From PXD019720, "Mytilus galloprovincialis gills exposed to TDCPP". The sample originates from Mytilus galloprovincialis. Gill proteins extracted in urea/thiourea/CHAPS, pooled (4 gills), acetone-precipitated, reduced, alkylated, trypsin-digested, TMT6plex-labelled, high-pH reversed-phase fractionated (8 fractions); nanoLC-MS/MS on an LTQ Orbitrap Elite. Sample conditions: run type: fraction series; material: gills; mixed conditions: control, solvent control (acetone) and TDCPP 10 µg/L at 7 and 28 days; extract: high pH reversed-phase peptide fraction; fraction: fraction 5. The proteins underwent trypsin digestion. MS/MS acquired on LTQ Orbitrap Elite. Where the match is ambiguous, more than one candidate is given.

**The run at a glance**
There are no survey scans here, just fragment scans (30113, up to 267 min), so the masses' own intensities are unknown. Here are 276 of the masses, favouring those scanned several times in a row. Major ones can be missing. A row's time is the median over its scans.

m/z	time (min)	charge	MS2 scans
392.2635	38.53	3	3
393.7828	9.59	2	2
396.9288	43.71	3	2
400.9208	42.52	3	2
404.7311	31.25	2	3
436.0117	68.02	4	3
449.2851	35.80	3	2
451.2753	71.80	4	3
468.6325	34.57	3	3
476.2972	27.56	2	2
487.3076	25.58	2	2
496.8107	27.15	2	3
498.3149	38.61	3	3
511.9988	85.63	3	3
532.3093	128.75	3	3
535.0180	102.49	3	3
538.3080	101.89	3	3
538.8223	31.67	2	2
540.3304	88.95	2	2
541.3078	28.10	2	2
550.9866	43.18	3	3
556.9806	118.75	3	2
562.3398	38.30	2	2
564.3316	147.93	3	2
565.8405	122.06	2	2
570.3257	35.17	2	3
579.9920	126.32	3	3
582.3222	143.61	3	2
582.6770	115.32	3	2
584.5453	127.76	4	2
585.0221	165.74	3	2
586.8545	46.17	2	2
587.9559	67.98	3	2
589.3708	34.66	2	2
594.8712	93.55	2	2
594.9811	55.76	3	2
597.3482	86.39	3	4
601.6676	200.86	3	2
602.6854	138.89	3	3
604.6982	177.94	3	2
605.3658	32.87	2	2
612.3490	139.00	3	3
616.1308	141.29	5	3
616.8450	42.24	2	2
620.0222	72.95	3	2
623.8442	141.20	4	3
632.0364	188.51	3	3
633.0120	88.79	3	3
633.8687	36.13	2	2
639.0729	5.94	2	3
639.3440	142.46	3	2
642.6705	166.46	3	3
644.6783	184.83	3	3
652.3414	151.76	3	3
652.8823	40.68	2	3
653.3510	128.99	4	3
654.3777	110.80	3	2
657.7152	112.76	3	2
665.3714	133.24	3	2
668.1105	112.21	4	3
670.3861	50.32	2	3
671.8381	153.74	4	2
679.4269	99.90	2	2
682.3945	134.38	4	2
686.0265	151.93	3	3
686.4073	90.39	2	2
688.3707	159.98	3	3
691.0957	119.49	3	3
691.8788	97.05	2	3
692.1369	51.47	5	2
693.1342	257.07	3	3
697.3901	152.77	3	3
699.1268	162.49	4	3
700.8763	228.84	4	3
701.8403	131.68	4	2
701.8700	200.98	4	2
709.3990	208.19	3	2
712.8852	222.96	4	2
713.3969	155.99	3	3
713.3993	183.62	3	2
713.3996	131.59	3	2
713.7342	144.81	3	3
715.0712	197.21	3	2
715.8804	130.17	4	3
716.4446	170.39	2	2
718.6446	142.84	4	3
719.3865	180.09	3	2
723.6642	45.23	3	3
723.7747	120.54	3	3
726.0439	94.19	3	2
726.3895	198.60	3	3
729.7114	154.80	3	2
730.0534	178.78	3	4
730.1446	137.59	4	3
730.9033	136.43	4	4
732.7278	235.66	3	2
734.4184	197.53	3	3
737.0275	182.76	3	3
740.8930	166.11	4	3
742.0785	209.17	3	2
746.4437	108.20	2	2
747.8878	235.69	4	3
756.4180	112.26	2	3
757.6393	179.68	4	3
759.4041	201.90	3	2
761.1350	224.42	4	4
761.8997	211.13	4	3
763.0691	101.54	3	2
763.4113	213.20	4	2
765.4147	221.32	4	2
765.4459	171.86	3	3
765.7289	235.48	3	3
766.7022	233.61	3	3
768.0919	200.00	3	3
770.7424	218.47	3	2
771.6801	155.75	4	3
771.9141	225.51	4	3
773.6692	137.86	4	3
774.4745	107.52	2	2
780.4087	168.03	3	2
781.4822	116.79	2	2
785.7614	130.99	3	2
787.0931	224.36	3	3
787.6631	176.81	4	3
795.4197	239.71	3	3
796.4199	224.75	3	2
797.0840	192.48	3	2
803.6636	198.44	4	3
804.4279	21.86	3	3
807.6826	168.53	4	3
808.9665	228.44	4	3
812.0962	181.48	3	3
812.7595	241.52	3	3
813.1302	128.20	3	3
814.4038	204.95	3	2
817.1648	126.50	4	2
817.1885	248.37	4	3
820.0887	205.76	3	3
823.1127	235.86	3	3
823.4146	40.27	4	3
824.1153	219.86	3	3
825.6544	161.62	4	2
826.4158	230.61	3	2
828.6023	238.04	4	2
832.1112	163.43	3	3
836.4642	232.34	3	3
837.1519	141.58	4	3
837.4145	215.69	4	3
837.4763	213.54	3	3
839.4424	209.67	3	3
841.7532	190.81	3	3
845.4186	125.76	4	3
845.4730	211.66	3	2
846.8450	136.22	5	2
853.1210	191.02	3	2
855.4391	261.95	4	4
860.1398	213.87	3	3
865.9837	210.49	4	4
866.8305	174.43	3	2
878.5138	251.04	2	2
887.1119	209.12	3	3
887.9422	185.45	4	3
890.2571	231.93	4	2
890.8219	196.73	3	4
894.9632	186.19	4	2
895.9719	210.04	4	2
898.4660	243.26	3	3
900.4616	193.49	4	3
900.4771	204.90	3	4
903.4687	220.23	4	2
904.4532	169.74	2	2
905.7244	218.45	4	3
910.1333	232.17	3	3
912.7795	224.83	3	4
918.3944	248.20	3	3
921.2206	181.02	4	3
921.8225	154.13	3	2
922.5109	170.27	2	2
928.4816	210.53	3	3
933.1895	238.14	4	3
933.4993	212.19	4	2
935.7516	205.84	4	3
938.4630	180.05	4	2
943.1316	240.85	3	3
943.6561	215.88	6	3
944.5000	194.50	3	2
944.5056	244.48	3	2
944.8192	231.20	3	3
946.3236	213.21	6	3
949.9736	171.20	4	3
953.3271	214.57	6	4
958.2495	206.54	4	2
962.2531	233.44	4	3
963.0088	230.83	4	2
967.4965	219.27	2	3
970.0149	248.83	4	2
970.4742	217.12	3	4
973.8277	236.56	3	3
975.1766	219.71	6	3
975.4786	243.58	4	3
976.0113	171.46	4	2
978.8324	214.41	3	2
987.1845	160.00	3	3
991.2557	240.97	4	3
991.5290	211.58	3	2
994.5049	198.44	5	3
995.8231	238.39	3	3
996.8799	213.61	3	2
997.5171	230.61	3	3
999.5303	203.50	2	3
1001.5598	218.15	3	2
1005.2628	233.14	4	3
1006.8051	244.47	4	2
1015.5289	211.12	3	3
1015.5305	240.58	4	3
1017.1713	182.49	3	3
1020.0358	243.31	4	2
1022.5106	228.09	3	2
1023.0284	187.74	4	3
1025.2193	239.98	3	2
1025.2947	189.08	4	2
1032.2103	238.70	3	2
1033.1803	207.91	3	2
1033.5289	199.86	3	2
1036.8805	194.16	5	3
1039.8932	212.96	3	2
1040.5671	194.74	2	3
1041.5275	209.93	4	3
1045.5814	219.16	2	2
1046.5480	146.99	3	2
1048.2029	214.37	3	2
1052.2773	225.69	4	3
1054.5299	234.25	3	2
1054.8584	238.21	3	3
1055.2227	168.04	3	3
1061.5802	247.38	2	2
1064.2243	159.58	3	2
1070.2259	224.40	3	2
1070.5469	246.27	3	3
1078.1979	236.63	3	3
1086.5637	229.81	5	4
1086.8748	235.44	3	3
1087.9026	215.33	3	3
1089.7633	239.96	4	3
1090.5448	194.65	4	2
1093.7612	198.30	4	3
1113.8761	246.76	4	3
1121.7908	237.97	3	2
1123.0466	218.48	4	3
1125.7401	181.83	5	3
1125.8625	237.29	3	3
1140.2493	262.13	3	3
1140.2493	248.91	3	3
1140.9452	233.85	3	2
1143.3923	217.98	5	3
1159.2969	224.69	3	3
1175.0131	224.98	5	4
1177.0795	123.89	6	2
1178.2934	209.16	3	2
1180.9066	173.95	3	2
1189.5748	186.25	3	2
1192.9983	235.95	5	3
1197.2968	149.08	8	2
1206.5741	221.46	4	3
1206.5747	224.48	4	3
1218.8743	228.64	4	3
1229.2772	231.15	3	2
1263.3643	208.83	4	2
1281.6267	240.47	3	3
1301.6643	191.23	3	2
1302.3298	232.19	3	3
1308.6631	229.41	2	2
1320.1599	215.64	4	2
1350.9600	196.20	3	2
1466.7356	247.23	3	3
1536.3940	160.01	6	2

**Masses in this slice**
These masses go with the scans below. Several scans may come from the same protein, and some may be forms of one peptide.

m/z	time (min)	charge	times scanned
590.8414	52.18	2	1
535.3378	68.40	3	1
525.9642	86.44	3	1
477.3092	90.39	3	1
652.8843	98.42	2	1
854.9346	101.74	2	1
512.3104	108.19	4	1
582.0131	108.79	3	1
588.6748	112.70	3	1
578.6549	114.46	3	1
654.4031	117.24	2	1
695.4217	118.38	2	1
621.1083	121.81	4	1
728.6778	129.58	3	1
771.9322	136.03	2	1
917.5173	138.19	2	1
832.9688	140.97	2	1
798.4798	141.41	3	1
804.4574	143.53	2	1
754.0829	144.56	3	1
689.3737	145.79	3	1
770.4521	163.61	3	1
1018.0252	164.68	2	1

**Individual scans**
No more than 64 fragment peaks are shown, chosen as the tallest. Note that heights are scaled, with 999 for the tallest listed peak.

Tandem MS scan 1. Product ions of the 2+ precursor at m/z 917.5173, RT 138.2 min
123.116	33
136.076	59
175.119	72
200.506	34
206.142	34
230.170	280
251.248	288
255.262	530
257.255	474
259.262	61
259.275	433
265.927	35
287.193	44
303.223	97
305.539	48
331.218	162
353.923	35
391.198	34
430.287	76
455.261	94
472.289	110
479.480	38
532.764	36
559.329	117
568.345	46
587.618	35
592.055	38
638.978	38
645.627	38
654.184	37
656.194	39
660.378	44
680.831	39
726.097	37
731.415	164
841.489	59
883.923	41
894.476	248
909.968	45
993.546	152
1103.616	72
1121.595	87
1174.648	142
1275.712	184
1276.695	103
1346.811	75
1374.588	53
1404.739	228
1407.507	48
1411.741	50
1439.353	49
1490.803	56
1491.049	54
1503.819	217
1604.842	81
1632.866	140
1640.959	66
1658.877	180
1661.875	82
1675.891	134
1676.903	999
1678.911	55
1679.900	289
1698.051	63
Matched peaks: 175.119 = y1, 472.289 = y4, 841.489 = y7, 1103.616 = y9, 1174.648 = y10, 1275.712 = y11, 1404.739 = y12, 1503.819 = y13, 331.218 = b1, 430.287 = b2, 559.329 = b3, 660.378 = b4, 731.415 = b5, 894.476 = b6, 993.546 = b7, 1121.595 = b8, 455.261 = y4-17, 568.345 = y5-17, 303.223 = a1, 391.198 = int. YVQ, 136.076 = immonium Y, 230.170 = tag ion
Candidate: (tmt)-TVETAYVQQLPSLR
Probability correct: 0.99

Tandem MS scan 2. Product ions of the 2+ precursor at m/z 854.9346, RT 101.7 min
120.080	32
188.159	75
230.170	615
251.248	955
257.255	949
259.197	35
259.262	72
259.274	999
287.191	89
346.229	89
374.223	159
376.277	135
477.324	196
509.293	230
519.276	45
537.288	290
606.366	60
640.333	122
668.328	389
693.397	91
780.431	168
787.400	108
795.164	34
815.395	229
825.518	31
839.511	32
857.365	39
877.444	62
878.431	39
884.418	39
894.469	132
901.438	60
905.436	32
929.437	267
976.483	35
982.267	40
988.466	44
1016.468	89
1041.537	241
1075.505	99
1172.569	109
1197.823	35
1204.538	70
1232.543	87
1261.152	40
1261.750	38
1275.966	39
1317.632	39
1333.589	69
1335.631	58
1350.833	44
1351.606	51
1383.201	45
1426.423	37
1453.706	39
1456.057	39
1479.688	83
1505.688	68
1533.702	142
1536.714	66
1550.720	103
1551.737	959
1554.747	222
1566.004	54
Matched peaks: 376.277 = y1, 477.324 = y2, 606.366 = y3, 693.397 = y4, 780.431 = y5, 894.469 = y6, 1041.537 = y7, 1172.569 = y8, 1335.631 = y9, 287.191 = b1, 374.223 = b2, 537.288 = b3, 668.328 = b4, 815.395 = b5, 929.437 = b6, 1016.468 = b7, 1232.543 = b9, 1333.589 = b10, 877.444 = y6-17, 1317.632 = y9-18, 519.276 = b3-18, 259.197 = a1, 346.229 = a2, 509.293 = a3, 640.333 = a4, 787.400 = a5, 901.438 = a6, 120.080 = immonium F, 230.170 = tag ion
Candidate: (tmt)-GSYMFNSSETK(tmt)
Probability correct: 0.99

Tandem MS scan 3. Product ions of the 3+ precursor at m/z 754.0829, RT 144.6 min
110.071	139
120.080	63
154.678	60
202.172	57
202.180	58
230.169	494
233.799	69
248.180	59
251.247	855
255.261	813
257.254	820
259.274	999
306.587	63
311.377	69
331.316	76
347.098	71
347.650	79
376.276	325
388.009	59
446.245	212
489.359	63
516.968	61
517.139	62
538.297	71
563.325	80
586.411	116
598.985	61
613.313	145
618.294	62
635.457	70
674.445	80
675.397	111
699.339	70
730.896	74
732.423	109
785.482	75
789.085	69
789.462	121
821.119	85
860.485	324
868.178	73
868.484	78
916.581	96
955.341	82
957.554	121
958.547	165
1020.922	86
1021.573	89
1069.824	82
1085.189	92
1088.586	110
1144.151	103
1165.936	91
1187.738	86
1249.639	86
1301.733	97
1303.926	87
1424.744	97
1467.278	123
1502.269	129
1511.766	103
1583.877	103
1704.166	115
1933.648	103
Matched peaks: 376.276 = y1, 489.359 = y2, 674.445 = y5, 789.462 = y6, 957.554 = y8, 675.397 = b4, 732.423 = b5, 860.485 = b6, 1088.586 = b8, 1511.766 = y14-17, 120.080 = immonium F, 230.169 = tag ion
Candidate: (tmt)-GQFIGQIDAGSPADAGGLK(tmt)
Probability correct: 0.99

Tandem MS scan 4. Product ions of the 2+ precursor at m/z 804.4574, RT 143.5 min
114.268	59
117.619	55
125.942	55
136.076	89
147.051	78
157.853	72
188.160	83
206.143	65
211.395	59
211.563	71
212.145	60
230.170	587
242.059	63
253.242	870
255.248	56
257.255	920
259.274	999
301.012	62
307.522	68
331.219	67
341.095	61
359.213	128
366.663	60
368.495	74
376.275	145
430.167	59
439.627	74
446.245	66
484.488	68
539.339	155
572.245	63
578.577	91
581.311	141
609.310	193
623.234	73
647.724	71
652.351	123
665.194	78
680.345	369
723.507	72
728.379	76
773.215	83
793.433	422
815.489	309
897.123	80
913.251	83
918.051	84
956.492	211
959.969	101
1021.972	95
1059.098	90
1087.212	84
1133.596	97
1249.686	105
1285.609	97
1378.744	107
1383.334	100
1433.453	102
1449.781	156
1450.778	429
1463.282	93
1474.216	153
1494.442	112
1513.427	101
Matched peaks: 376.275 = y1, 539.339 = y2, 815.489 = y4, 359.213 = b1, 446.245 = b2, 609.310 = b3, 680.345 = b4, 793.433 = b5, 956.492 = b6, 331.219 = a1, 581.311 = a3, 652.351 = a4, 136.076 = immonium Y, 230.170 = tag ion
Candidate: (tmt)-ESYAIYIYK(tmt)
Probability correct: 0.99

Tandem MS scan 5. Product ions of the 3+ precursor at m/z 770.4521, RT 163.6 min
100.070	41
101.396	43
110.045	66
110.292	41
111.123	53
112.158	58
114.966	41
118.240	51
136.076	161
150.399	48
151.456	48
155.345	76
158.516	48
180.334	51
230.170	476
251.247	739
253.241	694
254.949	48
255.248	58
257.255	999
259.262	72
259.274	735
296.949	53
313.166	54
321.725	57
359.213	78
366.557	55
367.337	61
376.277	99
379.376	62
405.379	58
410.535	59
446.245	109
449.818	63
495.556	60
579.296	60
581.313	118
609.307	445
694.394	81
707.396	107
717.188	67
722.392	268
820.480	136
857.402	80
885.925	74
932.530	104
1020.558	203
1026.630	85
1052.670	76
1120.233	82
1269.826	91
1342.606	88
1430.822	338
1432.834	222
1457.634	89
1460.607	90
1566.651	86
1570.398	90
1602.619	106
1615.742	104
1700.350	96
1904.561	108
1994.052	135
Matched peaks: 376.277 = y1, 707.396 = y4, 820.480 = y5, 1020.558 = y7, 359.213 = b1, 446.245 = b2, 609.307 = b3, 722.392 = b4, 932.530 = b6, 581.313 = a3, 694.394 = a4, 136.076 = immonium Y, 230.170 = tag ion
Candidate: (tmt)-ESYIPLK(tmt)AEIEAMK(tmt)
Probability correct: 0.99

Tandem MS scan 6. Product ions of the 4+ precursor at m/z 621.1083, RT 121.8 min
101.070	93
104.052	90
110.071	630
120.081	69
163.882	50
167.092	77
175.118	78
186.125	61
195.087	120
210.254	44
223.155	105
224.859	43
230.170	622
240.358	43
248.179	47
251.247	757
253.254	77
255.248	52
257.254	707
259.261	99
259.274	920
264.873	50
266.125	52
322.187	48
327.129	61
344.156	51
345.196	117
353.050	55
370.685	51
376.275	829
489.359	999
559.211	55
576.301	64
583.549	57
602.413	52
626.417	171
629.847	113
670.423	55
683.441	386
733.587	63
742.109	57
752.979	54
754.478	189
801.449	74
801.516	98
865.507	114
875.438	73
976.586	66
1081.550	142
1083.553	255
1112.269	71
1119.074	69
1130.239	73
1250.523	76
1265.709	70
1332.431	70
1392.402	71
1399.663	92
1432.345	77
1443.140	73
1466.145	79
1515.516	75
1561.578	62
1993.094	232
Matched peaks: 376.275 = y1, 489.359 = y2, 626.417 = y3, 683.441 = y4, 754.478 = y5, 345.196 = b1, 801.516 = b3, 629.847 = b7^2, 865.507 = y6-17, 266.125 = int. AGH, 327.129 = int. PDN, 101.070 = immonium Q, 104.052 = immonium M, 110.071 = immonium H, 230.170 = tag ion
Candidate: (tmt)-DVK(tmt)PDNMLIDQAGHLK(tmt)
Probability correct: 0.99

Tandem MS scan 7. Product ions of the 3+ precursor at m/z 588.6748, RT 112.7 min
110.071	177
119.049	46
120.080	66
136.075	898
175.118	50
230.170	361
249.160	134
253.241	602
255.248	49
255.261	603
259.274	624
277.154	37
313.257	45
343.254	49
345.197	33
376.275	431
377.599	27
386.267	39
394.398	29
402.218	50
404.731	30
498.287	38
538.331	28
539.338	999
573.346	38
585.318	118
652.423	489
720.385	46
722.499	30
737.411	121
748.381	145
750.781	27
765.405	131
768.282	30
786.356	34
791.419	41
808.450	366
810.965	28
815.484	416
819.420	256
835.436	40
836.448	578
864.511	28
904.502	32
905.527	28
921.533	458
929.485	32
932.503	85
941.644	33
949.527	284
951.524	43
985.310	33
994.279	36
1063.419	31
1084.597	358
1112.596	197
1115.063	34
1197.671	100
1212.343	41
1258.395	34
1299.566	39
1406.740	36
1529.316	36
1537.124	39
Relative to scan 4, the neutral mass is about 156.10 Da heavier. Recurring here: that scan's y1, y2 and y4. Moved by the same mass: scan 4's b3 to 765.405 (b4 here), b4 to 836.448 (b5 here), b5 to 949.527 (b6 here), b6 to 1112.596 (b7 here).
Matched peaks: 376.275 = y1, 539.338 = y2, 652.423 = y3, 815.484 = y4, 386.267 = b1, 765.405 = b4, 836.448 = b5, 949.527 = b6, 1112.596 = b7, 498.287 = b2-17, 585.318 = b3-17, 748.381 = b4-17, 819.420 = b5-17, 932.503 = b6-17, 737.411 = a4, 808.450 = a5, 921.533 = a6, 1084.597 = a7, 249.160 = int. IY-28, 277.154 = int. IY, 136.075 = immonium Y, 230.170 = tag ion
Candidate: (tmt)-RESYAIYIYK(tmt)
Probability correct: 0.99

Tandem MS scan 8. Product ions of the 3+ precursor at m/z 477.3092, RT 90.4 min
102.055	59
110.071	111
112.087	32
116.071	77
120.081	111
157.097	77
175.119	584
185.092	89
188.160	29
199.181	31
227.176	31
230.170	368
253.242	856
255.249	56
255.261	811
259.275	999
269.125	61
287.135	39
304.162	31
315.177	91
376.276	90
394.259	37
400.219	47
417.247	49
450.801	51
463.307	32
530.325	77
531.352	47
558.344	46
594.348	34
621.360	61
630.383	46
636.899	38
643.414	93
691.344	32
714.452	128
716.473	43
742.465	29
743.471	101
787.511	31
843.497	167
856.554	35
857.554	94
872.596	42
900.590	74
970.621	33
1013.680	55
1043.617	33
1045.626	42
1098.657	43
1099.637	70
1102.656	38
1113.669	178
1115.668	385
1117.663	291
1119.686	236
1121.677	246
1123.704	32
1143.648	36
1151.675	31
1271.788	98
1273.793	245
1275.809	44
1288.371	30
Matched peaks: 175.119 = y1, 304.162 = y2, 417.247 = y3, 530.325 = y4, 643.414 = y5, 714.452 = y6, 843.497 = y7, 716.473 = b2, 787.511 = b3, 394.259 = b3^2, 900.590 = b4, 450.801 = b4^2, 1013.680 = b5, 287.135 = y2-17, 400.219 = y3-17, 872.596 = a4, 102.055 = immonium E, 112.087 = immonium R-17, 230.170 = tag ion
Candidate: (tmt)-K(tmt)EAILLER
Probability correct: 0.99

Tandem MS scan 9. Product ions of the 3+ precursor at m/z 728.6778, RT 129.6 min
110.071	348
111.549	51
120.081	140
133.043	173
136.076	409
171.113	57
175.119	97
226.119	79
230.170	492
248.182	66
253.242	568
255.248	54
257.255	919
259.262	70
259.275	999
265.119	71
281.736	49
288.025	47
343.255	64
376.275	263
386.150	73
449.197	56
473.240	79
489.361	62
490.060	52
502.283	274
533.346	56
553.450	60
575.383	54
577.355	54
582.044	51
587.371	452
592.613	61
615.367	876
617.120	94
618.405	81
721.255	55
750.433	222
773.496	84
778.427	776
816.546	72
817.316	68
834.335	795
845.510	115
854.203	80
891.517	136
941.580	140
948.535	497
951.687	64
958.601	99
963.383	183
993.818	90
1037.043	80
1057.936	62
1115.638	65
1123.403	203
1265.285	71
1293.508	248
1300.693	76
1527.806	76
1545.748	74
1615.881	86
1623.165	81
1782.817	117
Matched peaks: 175.119 = y1, 449.197 = y3, 834.335 = y6, 963.383 = y7, 1123.403 = y8, 1293.508 = y10, 502.283 = b4, 615.367 = b5, 778.427 = b6, 891.517 = b7, 948.535 = b8, 817.316 = y6-17, 587.371 = a5, 750.433 = a6, 386.150 = int. PC(cam)Q, 133.043 = immonium C(cam), 136.076 = immonium Y, 230.170 = tag ion
Candidate: (tmt)-TGGGLYLGLC(cam)EPC(cam)QC(cam)NR
Probability correct: 0.99

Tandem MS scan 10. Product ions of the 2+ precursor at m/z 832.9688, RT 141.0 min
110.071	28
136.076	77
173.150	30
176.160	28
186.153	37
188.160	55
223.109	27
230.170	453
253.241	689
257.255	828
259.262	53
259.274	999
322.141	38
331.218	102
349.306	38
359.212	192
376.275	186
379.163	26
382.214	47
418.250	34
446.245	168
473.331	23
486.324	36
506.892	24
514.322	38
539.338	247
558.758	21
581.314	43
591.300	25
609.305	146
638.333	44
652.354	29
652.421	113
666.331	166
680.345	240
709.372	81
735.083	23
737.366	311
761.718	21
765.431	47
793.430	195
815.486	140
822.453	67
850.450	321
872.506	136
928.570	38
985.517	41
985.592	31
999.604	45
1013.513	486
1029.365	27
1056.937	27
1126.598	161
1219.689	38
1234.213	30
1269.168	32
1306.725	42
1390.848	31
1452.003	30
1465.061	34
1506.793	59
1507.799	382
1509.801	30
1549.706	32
Matched peaks: no assignments
Candidate: not identified

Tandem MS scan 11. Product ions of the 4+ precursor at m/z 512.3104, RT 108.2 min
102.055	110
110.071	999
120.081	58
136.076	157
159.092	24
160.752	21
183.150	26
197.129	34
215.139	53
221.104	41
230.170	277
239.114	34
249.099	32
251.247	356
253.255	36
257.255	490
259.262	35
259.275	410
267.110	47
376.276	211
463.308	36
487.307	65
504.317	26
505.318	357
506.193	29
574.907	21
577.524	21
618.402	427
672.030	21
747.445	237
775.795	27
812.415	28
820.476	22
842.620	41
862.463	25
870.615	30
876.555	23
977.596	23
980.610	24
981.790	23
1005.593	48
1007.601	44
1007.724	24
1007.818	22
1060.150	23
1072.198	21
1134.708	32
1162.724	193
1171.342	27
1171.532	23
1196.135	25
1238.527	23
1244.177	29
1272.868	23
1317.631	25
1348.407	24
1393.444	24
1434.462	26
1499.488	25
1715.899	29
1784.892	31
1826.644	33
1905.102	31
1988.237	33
Matched peaks: 376.276 = y1, 505.318 = y2, 618.402 = y3, 747.445 = y4, 870.615 = b4, 1162.724 = b6, 487.307 = y2-18, 842.620 = a4, 239.114 = int. EH-28, 249.099 = int. EH-18, 267.110 = int. EH, 102.055 = immonium E, 110.071 = immonium H, 136.076 = immonium Y, 230.170 = tag ion
Candidate: (tmt)-LK(tmt)GLYEHELEK(tmt)
Probability correct: 0.95

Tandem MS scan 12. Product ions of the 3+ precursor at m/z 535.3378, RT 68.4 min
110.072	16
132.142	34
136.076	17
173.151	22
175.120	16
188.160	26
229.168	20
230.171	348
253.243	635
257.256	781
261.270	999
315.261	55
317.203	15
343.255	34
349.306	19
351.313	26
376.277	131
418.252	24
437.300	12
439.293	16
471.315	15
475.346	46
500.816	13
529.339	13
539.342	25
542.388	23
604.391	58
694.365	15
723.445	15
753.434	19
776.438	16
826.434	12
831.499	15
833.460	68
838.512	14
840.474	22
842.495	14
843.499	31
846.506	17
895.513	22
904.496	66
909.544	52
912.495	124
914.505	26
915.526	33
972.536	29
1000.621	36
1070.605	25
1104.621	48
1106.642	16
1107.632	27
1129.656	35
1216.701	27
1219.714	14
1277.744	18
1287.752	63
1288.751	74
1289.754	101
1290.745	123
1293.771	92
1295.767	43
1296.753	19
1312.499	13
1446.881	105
Matched peaks: 376.277 = y1, 475.346 = y2, 604.391 = y3, 776.438 = y5, 833.460 = y6, 904.496 = y7, 343.255 = b1, 1000.621 = b6, 500.816 = b6^2, 1129.656 = b7, 315.261 = a1, 529.339 = precursor-18^3, 230.171 = tag ion
Candidate: (tmt)-IK(tmt)AGGDEVK(tmt)
Probability correct: 0.90

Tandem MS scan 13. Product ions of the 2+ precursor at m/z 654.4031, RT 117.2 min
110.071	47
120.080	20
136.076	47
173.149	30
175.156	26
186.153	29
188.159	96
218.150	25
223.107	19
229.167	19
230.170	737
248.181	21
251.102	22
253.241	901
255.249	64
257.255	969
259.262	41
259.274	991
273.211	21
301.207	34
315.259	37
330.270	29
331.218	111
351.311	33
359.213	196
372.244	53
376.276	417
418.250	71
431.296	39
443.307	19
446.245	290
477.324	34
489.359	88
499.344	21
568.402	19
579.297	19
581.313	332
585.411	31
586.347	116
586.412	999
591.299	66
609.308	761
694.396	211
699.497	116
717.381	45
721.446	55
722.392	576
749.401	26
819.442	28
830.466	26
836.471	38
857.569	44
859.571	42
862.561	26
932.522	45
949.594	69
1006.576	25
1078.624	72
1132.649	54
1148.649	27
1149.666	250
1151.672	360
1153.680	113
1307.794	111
Against scan 5, this peptide measures about 1001.54 Da lighter. Shared peaks include that scan's b1, b2, b3, b4, b6 and y1.
Matched peaks: 376.276 = y1, 489.359 = y2, 586.412 = y3, 699.497 = y4, 862.561 = y5, 949.594 = y6, 359.213 = b1, 446.245 = b2, 609.308 = b3, 722.392 = b4, 819.442 = b5, 932.522 = b6, 568.402 = y3-18, 591.299 = b3-18, 331.218 = a1, 418.250 = a2, 581.313 = a3, 694.396 = a4, 1307.794 = precursor, 223.107 = int. SY-28, 251.102 = int. SY, 136.076 = immonium Y, 230.170 = tag ion
Candidate: (tmt)-ESYIPLK(tmt)
Probability correct: 0.90

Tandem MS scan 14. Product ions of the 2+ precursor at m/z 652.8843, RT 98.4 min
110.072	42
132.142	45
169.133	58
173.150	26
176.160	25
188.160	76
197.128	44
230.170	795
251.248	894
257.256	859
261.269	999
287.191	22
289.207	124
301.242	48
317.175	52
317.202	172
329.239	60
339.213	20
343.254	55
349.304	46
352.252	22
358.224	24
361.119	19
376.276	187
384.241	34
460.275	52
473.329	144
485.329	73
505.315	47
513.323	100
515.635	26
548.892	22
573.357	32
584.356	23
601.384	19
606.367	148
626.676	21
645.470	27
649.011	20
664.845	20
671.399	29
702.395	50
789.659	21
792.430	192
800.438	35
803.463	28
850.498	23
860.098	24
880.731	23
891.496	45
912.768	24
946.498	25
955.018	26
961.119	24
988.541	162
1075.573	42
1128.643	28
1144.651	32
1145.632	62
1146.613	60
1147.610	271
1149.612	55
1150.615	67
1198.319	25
Matched peaks: 376.276 = y1, 505.315 = y2, 606.367 = y3, 792.430 = y4, 891.496 = y5, 317.202 = b1, 513.323 = b3, 800.438 = b5, 289.207 = a1, 485.329 = a3, 230.170 = tag ion
Candidate: (tmt)-SPVWTEK(tmt)
Probability correct: 0.98

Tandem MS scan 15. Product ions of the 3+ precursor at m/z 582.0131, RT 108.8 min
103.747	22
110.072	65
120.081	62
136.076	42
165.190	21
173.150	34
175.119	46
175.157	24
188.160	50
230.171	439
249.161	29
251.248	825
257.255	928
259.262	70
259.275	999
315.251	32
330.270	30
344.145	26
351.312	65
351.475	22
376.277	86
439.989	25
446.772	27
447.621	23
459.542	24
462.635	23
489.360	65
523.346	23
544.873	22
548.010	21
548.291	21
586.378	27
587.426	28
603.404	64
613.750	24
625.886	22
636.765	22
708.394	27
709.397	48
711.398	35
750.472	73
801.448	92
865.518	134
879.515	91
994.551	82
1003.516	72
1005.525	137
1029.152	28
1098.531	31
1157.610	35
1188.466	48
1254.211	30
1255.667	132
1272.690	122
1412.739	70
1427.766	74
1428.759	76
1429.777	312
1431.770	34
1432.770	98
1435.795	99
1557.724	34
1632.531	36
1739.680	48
Matched peaks: 489.360 = y2, 603.404 = y3, 750.472 = y4, 879.515 = y5, 1157.610 = y7, 587.426 = b1, 865.518 = b3, 994.551 = b4, 1255.667 = b6, 586.378 = y3-17, 120.081 = immonium F, 136.076 = immonium Y, 230.171 = tag ion
Candidate: (tmt)-K(tmt)YDEFNK(tmt)L
Probability correct: 0.90

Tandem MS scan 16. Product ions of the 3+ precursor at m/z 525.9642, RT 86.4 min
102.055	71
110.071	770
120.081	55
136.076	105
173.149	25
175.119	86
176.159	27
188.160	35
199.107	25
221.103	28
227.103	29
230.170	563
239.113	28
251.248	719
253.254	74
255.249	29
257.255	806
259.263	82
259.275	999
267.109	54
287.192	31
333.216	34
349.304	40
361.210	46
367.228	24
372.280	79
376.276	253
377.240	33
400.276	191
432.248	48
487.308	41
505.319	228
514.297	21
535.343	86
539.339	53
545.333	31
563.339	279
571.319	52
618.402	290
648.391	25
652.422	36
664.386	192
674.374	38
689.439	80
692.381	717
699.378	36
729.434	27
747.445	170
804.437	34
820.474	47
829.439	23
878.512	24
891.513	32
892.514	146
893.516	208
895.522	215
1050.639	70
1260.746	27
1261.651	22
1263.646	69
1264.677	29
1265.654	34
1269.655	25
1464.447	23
Compared with scan 11, this peptide measures about 470.34 Da lighter. The peaks in common include scan 11's y1, y2, y3 and y4. Shifted by that mass: that scan's b4 to 400.276 (b2 here), b6 to 692.381 (b4 here).
Matched peaks: 376.276 = y1, 505.319 = y2, 618.402 = y3, 747.445 = y4, 287.192 = b1, 400.276 = b2, 563.339 = b3, 692.381 = b4, 829.439 = b5, 487.308 = y2-18, 729.434 = y4-18, 545.333 = b3-18, 674.374 = b4-18, 372.280 = a2, 535.343 = a3, 664.386 = a4, 102.055 = immonium E, 110.071 = immonium H, 136.076 = immonium Y, 230.170 = tag ion
Candidate: (tmt)-GLYEHELEK(tmt)
Probability correct: 0.99

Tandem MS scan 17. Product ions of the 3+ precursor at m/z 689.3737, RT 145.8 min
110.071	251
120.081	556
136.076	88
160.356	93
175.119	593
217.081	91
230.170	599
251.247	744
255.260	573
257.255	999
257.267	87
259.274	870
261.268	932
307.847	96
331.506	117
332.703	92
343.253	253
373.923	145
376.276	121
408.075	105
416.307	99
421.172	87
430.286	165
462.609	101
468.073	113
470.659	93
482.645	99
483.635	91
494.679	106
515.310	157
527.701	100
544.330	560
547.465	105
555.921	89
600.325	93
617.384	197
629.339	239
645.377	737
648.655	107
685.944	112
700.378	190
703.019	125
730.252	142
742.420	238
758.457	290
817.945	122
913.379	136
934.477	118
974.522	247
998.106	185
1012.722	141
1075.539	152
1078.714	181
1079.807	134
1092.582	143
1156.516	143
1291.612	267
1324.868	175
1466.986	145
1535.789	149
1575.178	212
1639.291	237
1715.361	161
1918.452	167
Matched peaks: 175.119 = y1, 1092.582 = y9, 343.253 = b1, 430.286 = b2, 544.330 = b3, 645.377 = b4, 758.457 = b5, 1535.789 = b12, 629.339 = y5-17, 742.420 = y6-17, 617.384 = a4, 421.172 = int. TDGF, 120.081 = immonium F, 230.170 = tag ion
Candidate: (tmt)-LSNTITDGFELDVTRR
Probability correct: 0.99

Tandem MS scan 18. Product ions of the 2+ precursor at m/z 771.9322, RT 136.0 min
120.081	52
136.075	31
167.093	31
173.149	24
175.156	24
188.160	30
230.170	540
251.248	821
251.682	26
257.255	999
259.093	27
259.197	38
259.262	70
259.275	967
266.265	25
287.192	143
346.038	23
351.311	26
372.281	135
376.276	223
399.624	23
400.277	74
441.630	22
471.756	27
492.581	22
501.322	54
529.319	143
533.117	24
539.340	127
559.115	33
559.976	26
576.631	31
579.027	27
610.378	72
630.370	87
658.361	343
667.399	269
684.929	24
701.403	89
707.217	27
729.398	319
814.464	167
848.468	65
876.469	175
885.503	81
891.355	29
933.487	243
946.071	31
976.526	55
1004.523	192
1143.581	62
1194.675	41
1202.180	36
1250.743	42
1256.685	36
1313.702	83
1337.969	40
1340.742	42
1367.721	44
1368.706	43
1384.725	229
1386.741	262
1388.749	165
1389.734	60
Matched peaks: 376.276 = y1, 539.340 = y2, 610.378 = y3, 667.399 = y4, 814.464 = y5, 885.503 = y6, 1143.581 = y8, 1256.685 = y9, 287.192 = b1, 400.277 = b2, 529.319 = b3, 658.361 = b4, 729.398 = b5, 876.469 = b6, 933.487 = b7, 1004.523 = b8, 259.197 = a1, 372.281 = a2, 501.322 = a3, 630.370 = a4, 701.403 = a5, 848.468 = a6, 976.526 = a8, 120.081 = immonium F, 136.075 = immonium Y, 230.170 = tag ion
Candidate: (tmt)-GIEEAFGAYK(tmt)
Probability correct: 0.99

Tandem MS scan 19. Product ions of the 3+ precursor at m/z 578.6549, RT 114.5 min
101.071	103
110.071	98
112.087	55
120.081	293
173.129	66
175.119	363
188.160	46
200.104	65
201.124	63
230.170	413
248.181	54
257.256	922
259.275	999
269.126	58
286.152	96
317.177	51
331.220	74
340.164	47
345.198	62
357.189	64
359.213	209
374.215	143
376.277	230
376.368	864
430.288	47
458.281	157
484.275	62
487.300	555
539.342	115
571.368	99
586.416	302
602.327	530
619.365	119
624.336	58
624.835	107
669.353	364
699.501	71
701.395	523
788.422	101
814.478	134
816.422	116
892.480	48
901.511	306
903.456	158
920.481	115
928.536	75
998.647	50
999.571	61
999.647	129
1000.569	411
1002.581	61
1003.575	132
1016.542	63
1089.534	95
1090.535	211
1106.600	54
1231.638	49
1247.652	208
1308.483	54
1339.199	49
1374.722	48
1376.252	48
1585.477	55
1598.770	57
Matched peaks: 175.119 = y1, 374.215 = y3, 487.300 = y4, 602.327 = y5, 701.395 = y6, 814.478 = y7, 901.511 = y8, 345.198 = b1, 920.481 = b6, 1247.652 = b9, 624.336 = b9^2, 286.152 = y2-17, 357.189 = y3-17, 484.275 = b2-17, 669.353 = b4-17, 816.422 = b5-17, 903.456 = b6-17, 1016.542 = b7-17, 892.480 = a6, 101.071 = immonium Q, 112.087 = immonium R-17, 120.081 = immonium F, 230.170 = tag ion
Candidate: (tmt)-DRQGFSLVDIAQR
Probability correct: 0.99

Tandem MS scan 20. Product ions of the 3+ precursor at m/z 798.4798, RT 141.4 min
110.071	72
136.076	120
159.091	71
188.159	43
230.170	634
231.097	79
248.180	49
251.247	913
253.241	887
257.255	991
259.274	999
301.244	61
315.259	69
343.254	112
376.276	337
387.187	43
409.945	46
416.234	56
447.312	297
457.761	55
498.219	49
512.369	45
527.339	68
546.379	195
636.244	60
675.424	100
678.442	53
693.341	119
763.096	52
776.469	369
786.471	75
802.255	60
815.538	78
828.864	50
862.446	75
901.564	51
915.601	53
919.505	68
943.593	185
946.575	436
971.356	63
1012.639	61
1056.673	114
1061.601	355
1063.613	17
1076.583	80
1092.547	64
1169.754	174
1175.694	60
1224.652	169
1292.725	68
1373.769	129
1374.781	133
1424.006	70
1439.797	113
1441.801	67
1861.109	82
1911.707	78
Matched peaks: 376.276 = y1, 447.312 = y2, 546.379 = y3, 675.424 = y4, 776.469 = y5, 946.575 = y7, 1061.601 = y8, 1224.652 = y9, 815.538 = b3, 943.593 = b4, 1056.673 = b5, 1169.754 = b6, 301.244 = a1, 915.601 = a4, 387.187 = int. N(deam)GIT, 136.076 = immonium Y, 230.170 = tag ion
Candidate: (tmt)-VK(tmt)EQLLYN(deam)GITEVAK(tmt)
Probability correct: 0.90

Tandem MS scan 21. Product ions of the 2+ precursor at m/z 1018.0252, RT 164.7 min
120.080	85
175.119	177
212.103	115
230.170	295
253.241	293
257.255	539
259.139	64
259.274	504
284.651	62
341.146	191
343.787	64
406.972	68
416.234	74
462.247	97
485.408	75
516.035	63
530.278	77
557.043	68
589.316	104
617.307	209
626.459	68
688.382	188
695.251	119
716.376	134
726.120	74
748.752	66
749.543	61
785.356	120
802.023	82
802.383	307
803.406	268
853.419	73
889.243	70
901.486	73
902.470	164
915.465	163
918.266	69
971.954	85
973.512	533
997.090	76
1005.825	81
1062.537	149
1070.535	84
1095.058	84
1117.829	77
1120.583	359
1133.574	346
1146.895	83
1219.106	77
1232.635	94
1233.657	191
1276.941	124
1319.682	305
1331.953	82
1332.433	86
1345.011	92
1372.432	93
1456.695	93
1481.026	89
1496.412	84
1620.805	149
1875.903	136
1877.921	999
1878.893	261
Matched peaks: 175.119 = y1, 462.247 = y3, 802.383 = y6, 915.465 = y7, 1062.537 = y8, 1133.574 = y9, 1232.635 = y10, 1319.682 = y11, 416.234 = b2, 530.278 = b3, 617.307 = b4, 716.376 = b5, 803.406 = b6, 902.470 = b7, 973.512 = b8, 1120.583 = b9, 1233.657 = b10, 259.139 = y2-17, 785.356 = y6-17, 589.316 = a4, 688.382 = a5, 341.146 = int. PNE, 120.080 = immonium F, 230.170 = tag ion
Candidate: (tmt)-GENSVSVAFLPNEWTR
Probability correct: 0.99

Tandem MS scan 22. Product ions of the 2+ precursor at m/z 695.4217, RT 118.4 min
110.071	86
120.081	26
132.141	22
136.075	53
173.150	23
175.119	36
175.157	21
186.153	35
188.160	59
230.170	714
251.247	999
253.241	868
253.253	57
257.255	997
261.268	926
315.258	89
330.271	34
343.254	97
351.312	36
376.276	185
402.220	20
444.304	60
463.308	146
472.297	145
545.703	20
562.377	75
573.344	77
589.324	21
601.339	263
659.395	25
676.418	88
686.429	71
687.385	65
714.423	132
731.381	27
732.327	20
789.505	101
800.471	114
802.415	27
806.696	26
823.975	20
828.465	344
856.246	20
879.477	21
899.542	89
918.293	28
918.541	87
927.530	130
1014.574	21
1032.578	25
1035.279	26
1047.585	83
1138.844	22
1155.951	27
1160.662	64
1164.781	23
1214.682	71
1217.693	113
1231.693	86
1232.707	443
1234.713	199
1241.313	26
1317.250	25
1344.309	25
Matched peaks: 376.276 = y1, 463.308 = y2, 562.377 = y3, 676.418 = y4, 789.505 = y5, 918.541 = y6, 1047.585 = y7, 343.254 = b1, 472.297 = b2, 601.339 = b3, 714.423 = b4, 828.465 = b5, 927.530 = b6, 1014.574 = b7, 659.395 = y4-17, 315.258 = a1, 444.304 = a2, 573.344 = a3, 686.429 = a4, 800.471 = a5, 899.542 = a6, 230.170 = tag ion
Candidate: (tmt)-LEELNVSK(tmt)
Probability correct: 0.99

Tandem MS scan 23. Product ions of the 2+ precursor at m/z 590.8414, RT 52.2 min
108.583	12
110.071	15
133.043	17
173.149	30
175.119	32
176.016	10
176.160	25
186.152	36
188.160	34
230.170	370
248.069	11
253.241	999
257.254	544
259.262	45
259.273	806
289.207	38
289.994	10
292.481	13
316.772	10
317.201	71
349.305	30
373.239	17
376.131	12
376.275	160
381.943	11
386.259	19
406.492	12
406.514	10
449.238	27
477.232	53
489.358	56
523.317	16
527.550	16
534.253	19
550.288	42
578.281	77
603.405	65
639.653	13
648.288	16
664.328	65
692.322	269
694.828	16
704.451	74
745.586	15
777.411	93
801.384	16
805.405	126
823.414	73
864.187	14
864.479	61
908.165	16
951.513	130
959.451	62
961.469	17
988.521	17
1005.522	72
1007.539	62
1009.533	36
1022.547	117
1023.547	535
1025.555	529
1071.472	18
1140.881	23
Matched peaks: 376.275 = y1, 489.358 = y2, 704.451 = y5, 864.479 = y6, 317.201 = b1, 477.232 = b2, 534.253 = b3, 692.322 = b5, 805.405 = b6, 289.207 = a1, 449.238 = a2, 664.328 = a5, 777.411 = a6, 133.043 = immonium C(cam), 230.170 = tag ion
Candidate: (tmt)-SC(cam)GTGIK(tmt)
Probability correct: 0.45

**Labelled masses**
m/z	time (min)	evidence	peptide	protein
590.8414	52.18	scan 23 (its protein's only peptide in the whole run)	(tmt)-SC(cam)GTGIK(tmt) (only a guess)	Uncharacterized protein (A0A8B6D6F8), if the peptide is right (rests on one peptide)
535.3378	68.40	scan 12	(tmt)-IK(tmt)AGGDEVK(tmt)	Na(+)/H(+) exchange regulatory cofactor NHE-RF1 (A0A8B6EU84)
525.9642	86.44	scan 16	(tmt)-GLYEHELEK(tmt)	IF rod domain-containing protein (A0A8B6FYZ0)
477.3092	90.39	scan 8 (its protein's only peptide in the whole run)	(tmt)-K(tmt)EAILLER	ATP synthase F(0) complex subunit e, mitochondrial (A0A8B6H2X2) (rests on one peptide)
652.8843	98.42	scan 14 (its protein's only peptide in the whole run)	(tmt)-SPVWTEK(tmt)	Uncharacterized protein (A0A8B6F4R0) (rests on one peptide)
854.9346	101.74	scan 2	(tmt)-GSYMFNSSETK(tmt)	IF rod domain-containing protein (A0A8B6FYZ0)
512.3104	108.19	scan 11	(tmt)-LK(tmt)GLYEHELEK(tmt)	IF rod domain-containing protein (A0A8B6FYZ0)
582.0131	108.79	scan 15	(tmt)-K(tmt)YDEFNK(tmt)L	Na(+)/H(+) exchange regulatory cofactor NHE-RF1 (A0A8B6EU84)
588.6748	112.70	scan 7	(tmt)-RESYAIYIYK(tmt)	H2B
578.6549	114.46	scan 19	(tmt)-DRQGFSLVDIAQR	Heparan sulfate proteoglycan 2 (Perlecan) (A0A8B6H9R0)
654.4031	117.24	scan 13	(tmt)-ESYIPLK(tmt)	IF rod domain-containing protein (A0A8B6FYZ0)
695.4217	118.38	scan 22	(tmt)-LEELNVSK(tmt)	IF rod domain-containing protein (A0A8B6FYZ0)
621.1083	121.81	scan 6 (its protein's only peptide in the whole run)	(tmt)-DVK(tmt)PDNMLIDQAGHLK(tmt)	non-specific serine/threonine protein kinase (A0A8B6GUF9) (rests on one peptide)
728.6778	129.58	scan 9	(tmt)-TGGGLYLGLC(cam)EPC(cam)QC(cam)NR	Heparan sulfate proteoglycan 2 (Perlecan) (A0A8B6H9R0)
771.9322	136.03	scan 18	(tmt)-GIEEAFGAYK(tmt)	IF rod domain-containing protein (A0A8B6FYZ0)
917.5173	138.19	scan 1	(tmt)-TVETAYVQQLPSLR	Heparan sulfate proteoglycan 2 (Perlecan) (A0A8B6H9R0)
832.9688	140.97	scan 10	unlabelled	-
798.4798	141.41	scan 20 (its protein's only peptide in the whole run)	(tmt)-VK(tmt)EQLLYN(deam)GITEVAK(tmt)	Myosin III (A0A8B6BZR5) (rests on one peptide)
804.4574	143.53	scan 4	(tmt)-ESYAIYIYK(tmt)	H2B
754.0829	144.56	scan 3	(tmt)-GQFIGQIDAGSPADAGGLK(tmt)	Na(+)/H(+) exchange regulatory cofactor NHE-RF1 (A0A8B6EU84)
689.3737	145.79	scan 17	(tmt)-LSNTITDGFELDVTRR	Heparan sulfate proteoglycan 2 (Perlecan) (A0A8B6H9R0)
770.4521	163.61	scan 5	(tmt)-ESYIPLK(tmt)AEIEAMK(tmt)	IF rod domain-containing protein (A0A8B6FYZ0)
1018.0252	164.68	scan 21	(tmt)-GENSVSVAFLPNEWTR	Heparan sulfate proteoglycan 2 (Perlecan) (A0A8B6H9R0)

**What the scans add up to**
- Scans 1, 9, 17, 19 and 21: 5 peptides of Heparan sulfate proteoglycan 2 (Perlecan) (MGAL_10B082162, A0A8B6H9R0). These scans cover residues 1212-1225, 1303-1318, 1608-1620, 1809-1825 and 2025-2040 of its 2284 residues.
- Scans 2, 5, 11, 13, 16, 18 and 22: 7 peptides of IF rod domain-containing protein (MGAL_10B045472, A0A8B6FYZ0). These scans cover residues 28-38, 149-159, 263-272 and 432-453 of its 519 residues.
- Scans 3, 12 and 15: 3 peptides of Na(+)/H(+) exchange regulatory cofactor NHE-RF1 (MGAL_10B090183, A0A8B6EU84). These scans cover residues 79-87, 360-378 and 524-531 of its 531 residues.
- Scans 4 and 7: 2 peptides of Histone H2B (H2B, Q6WV89). These scans cover residues 33-42 of its 124 residues.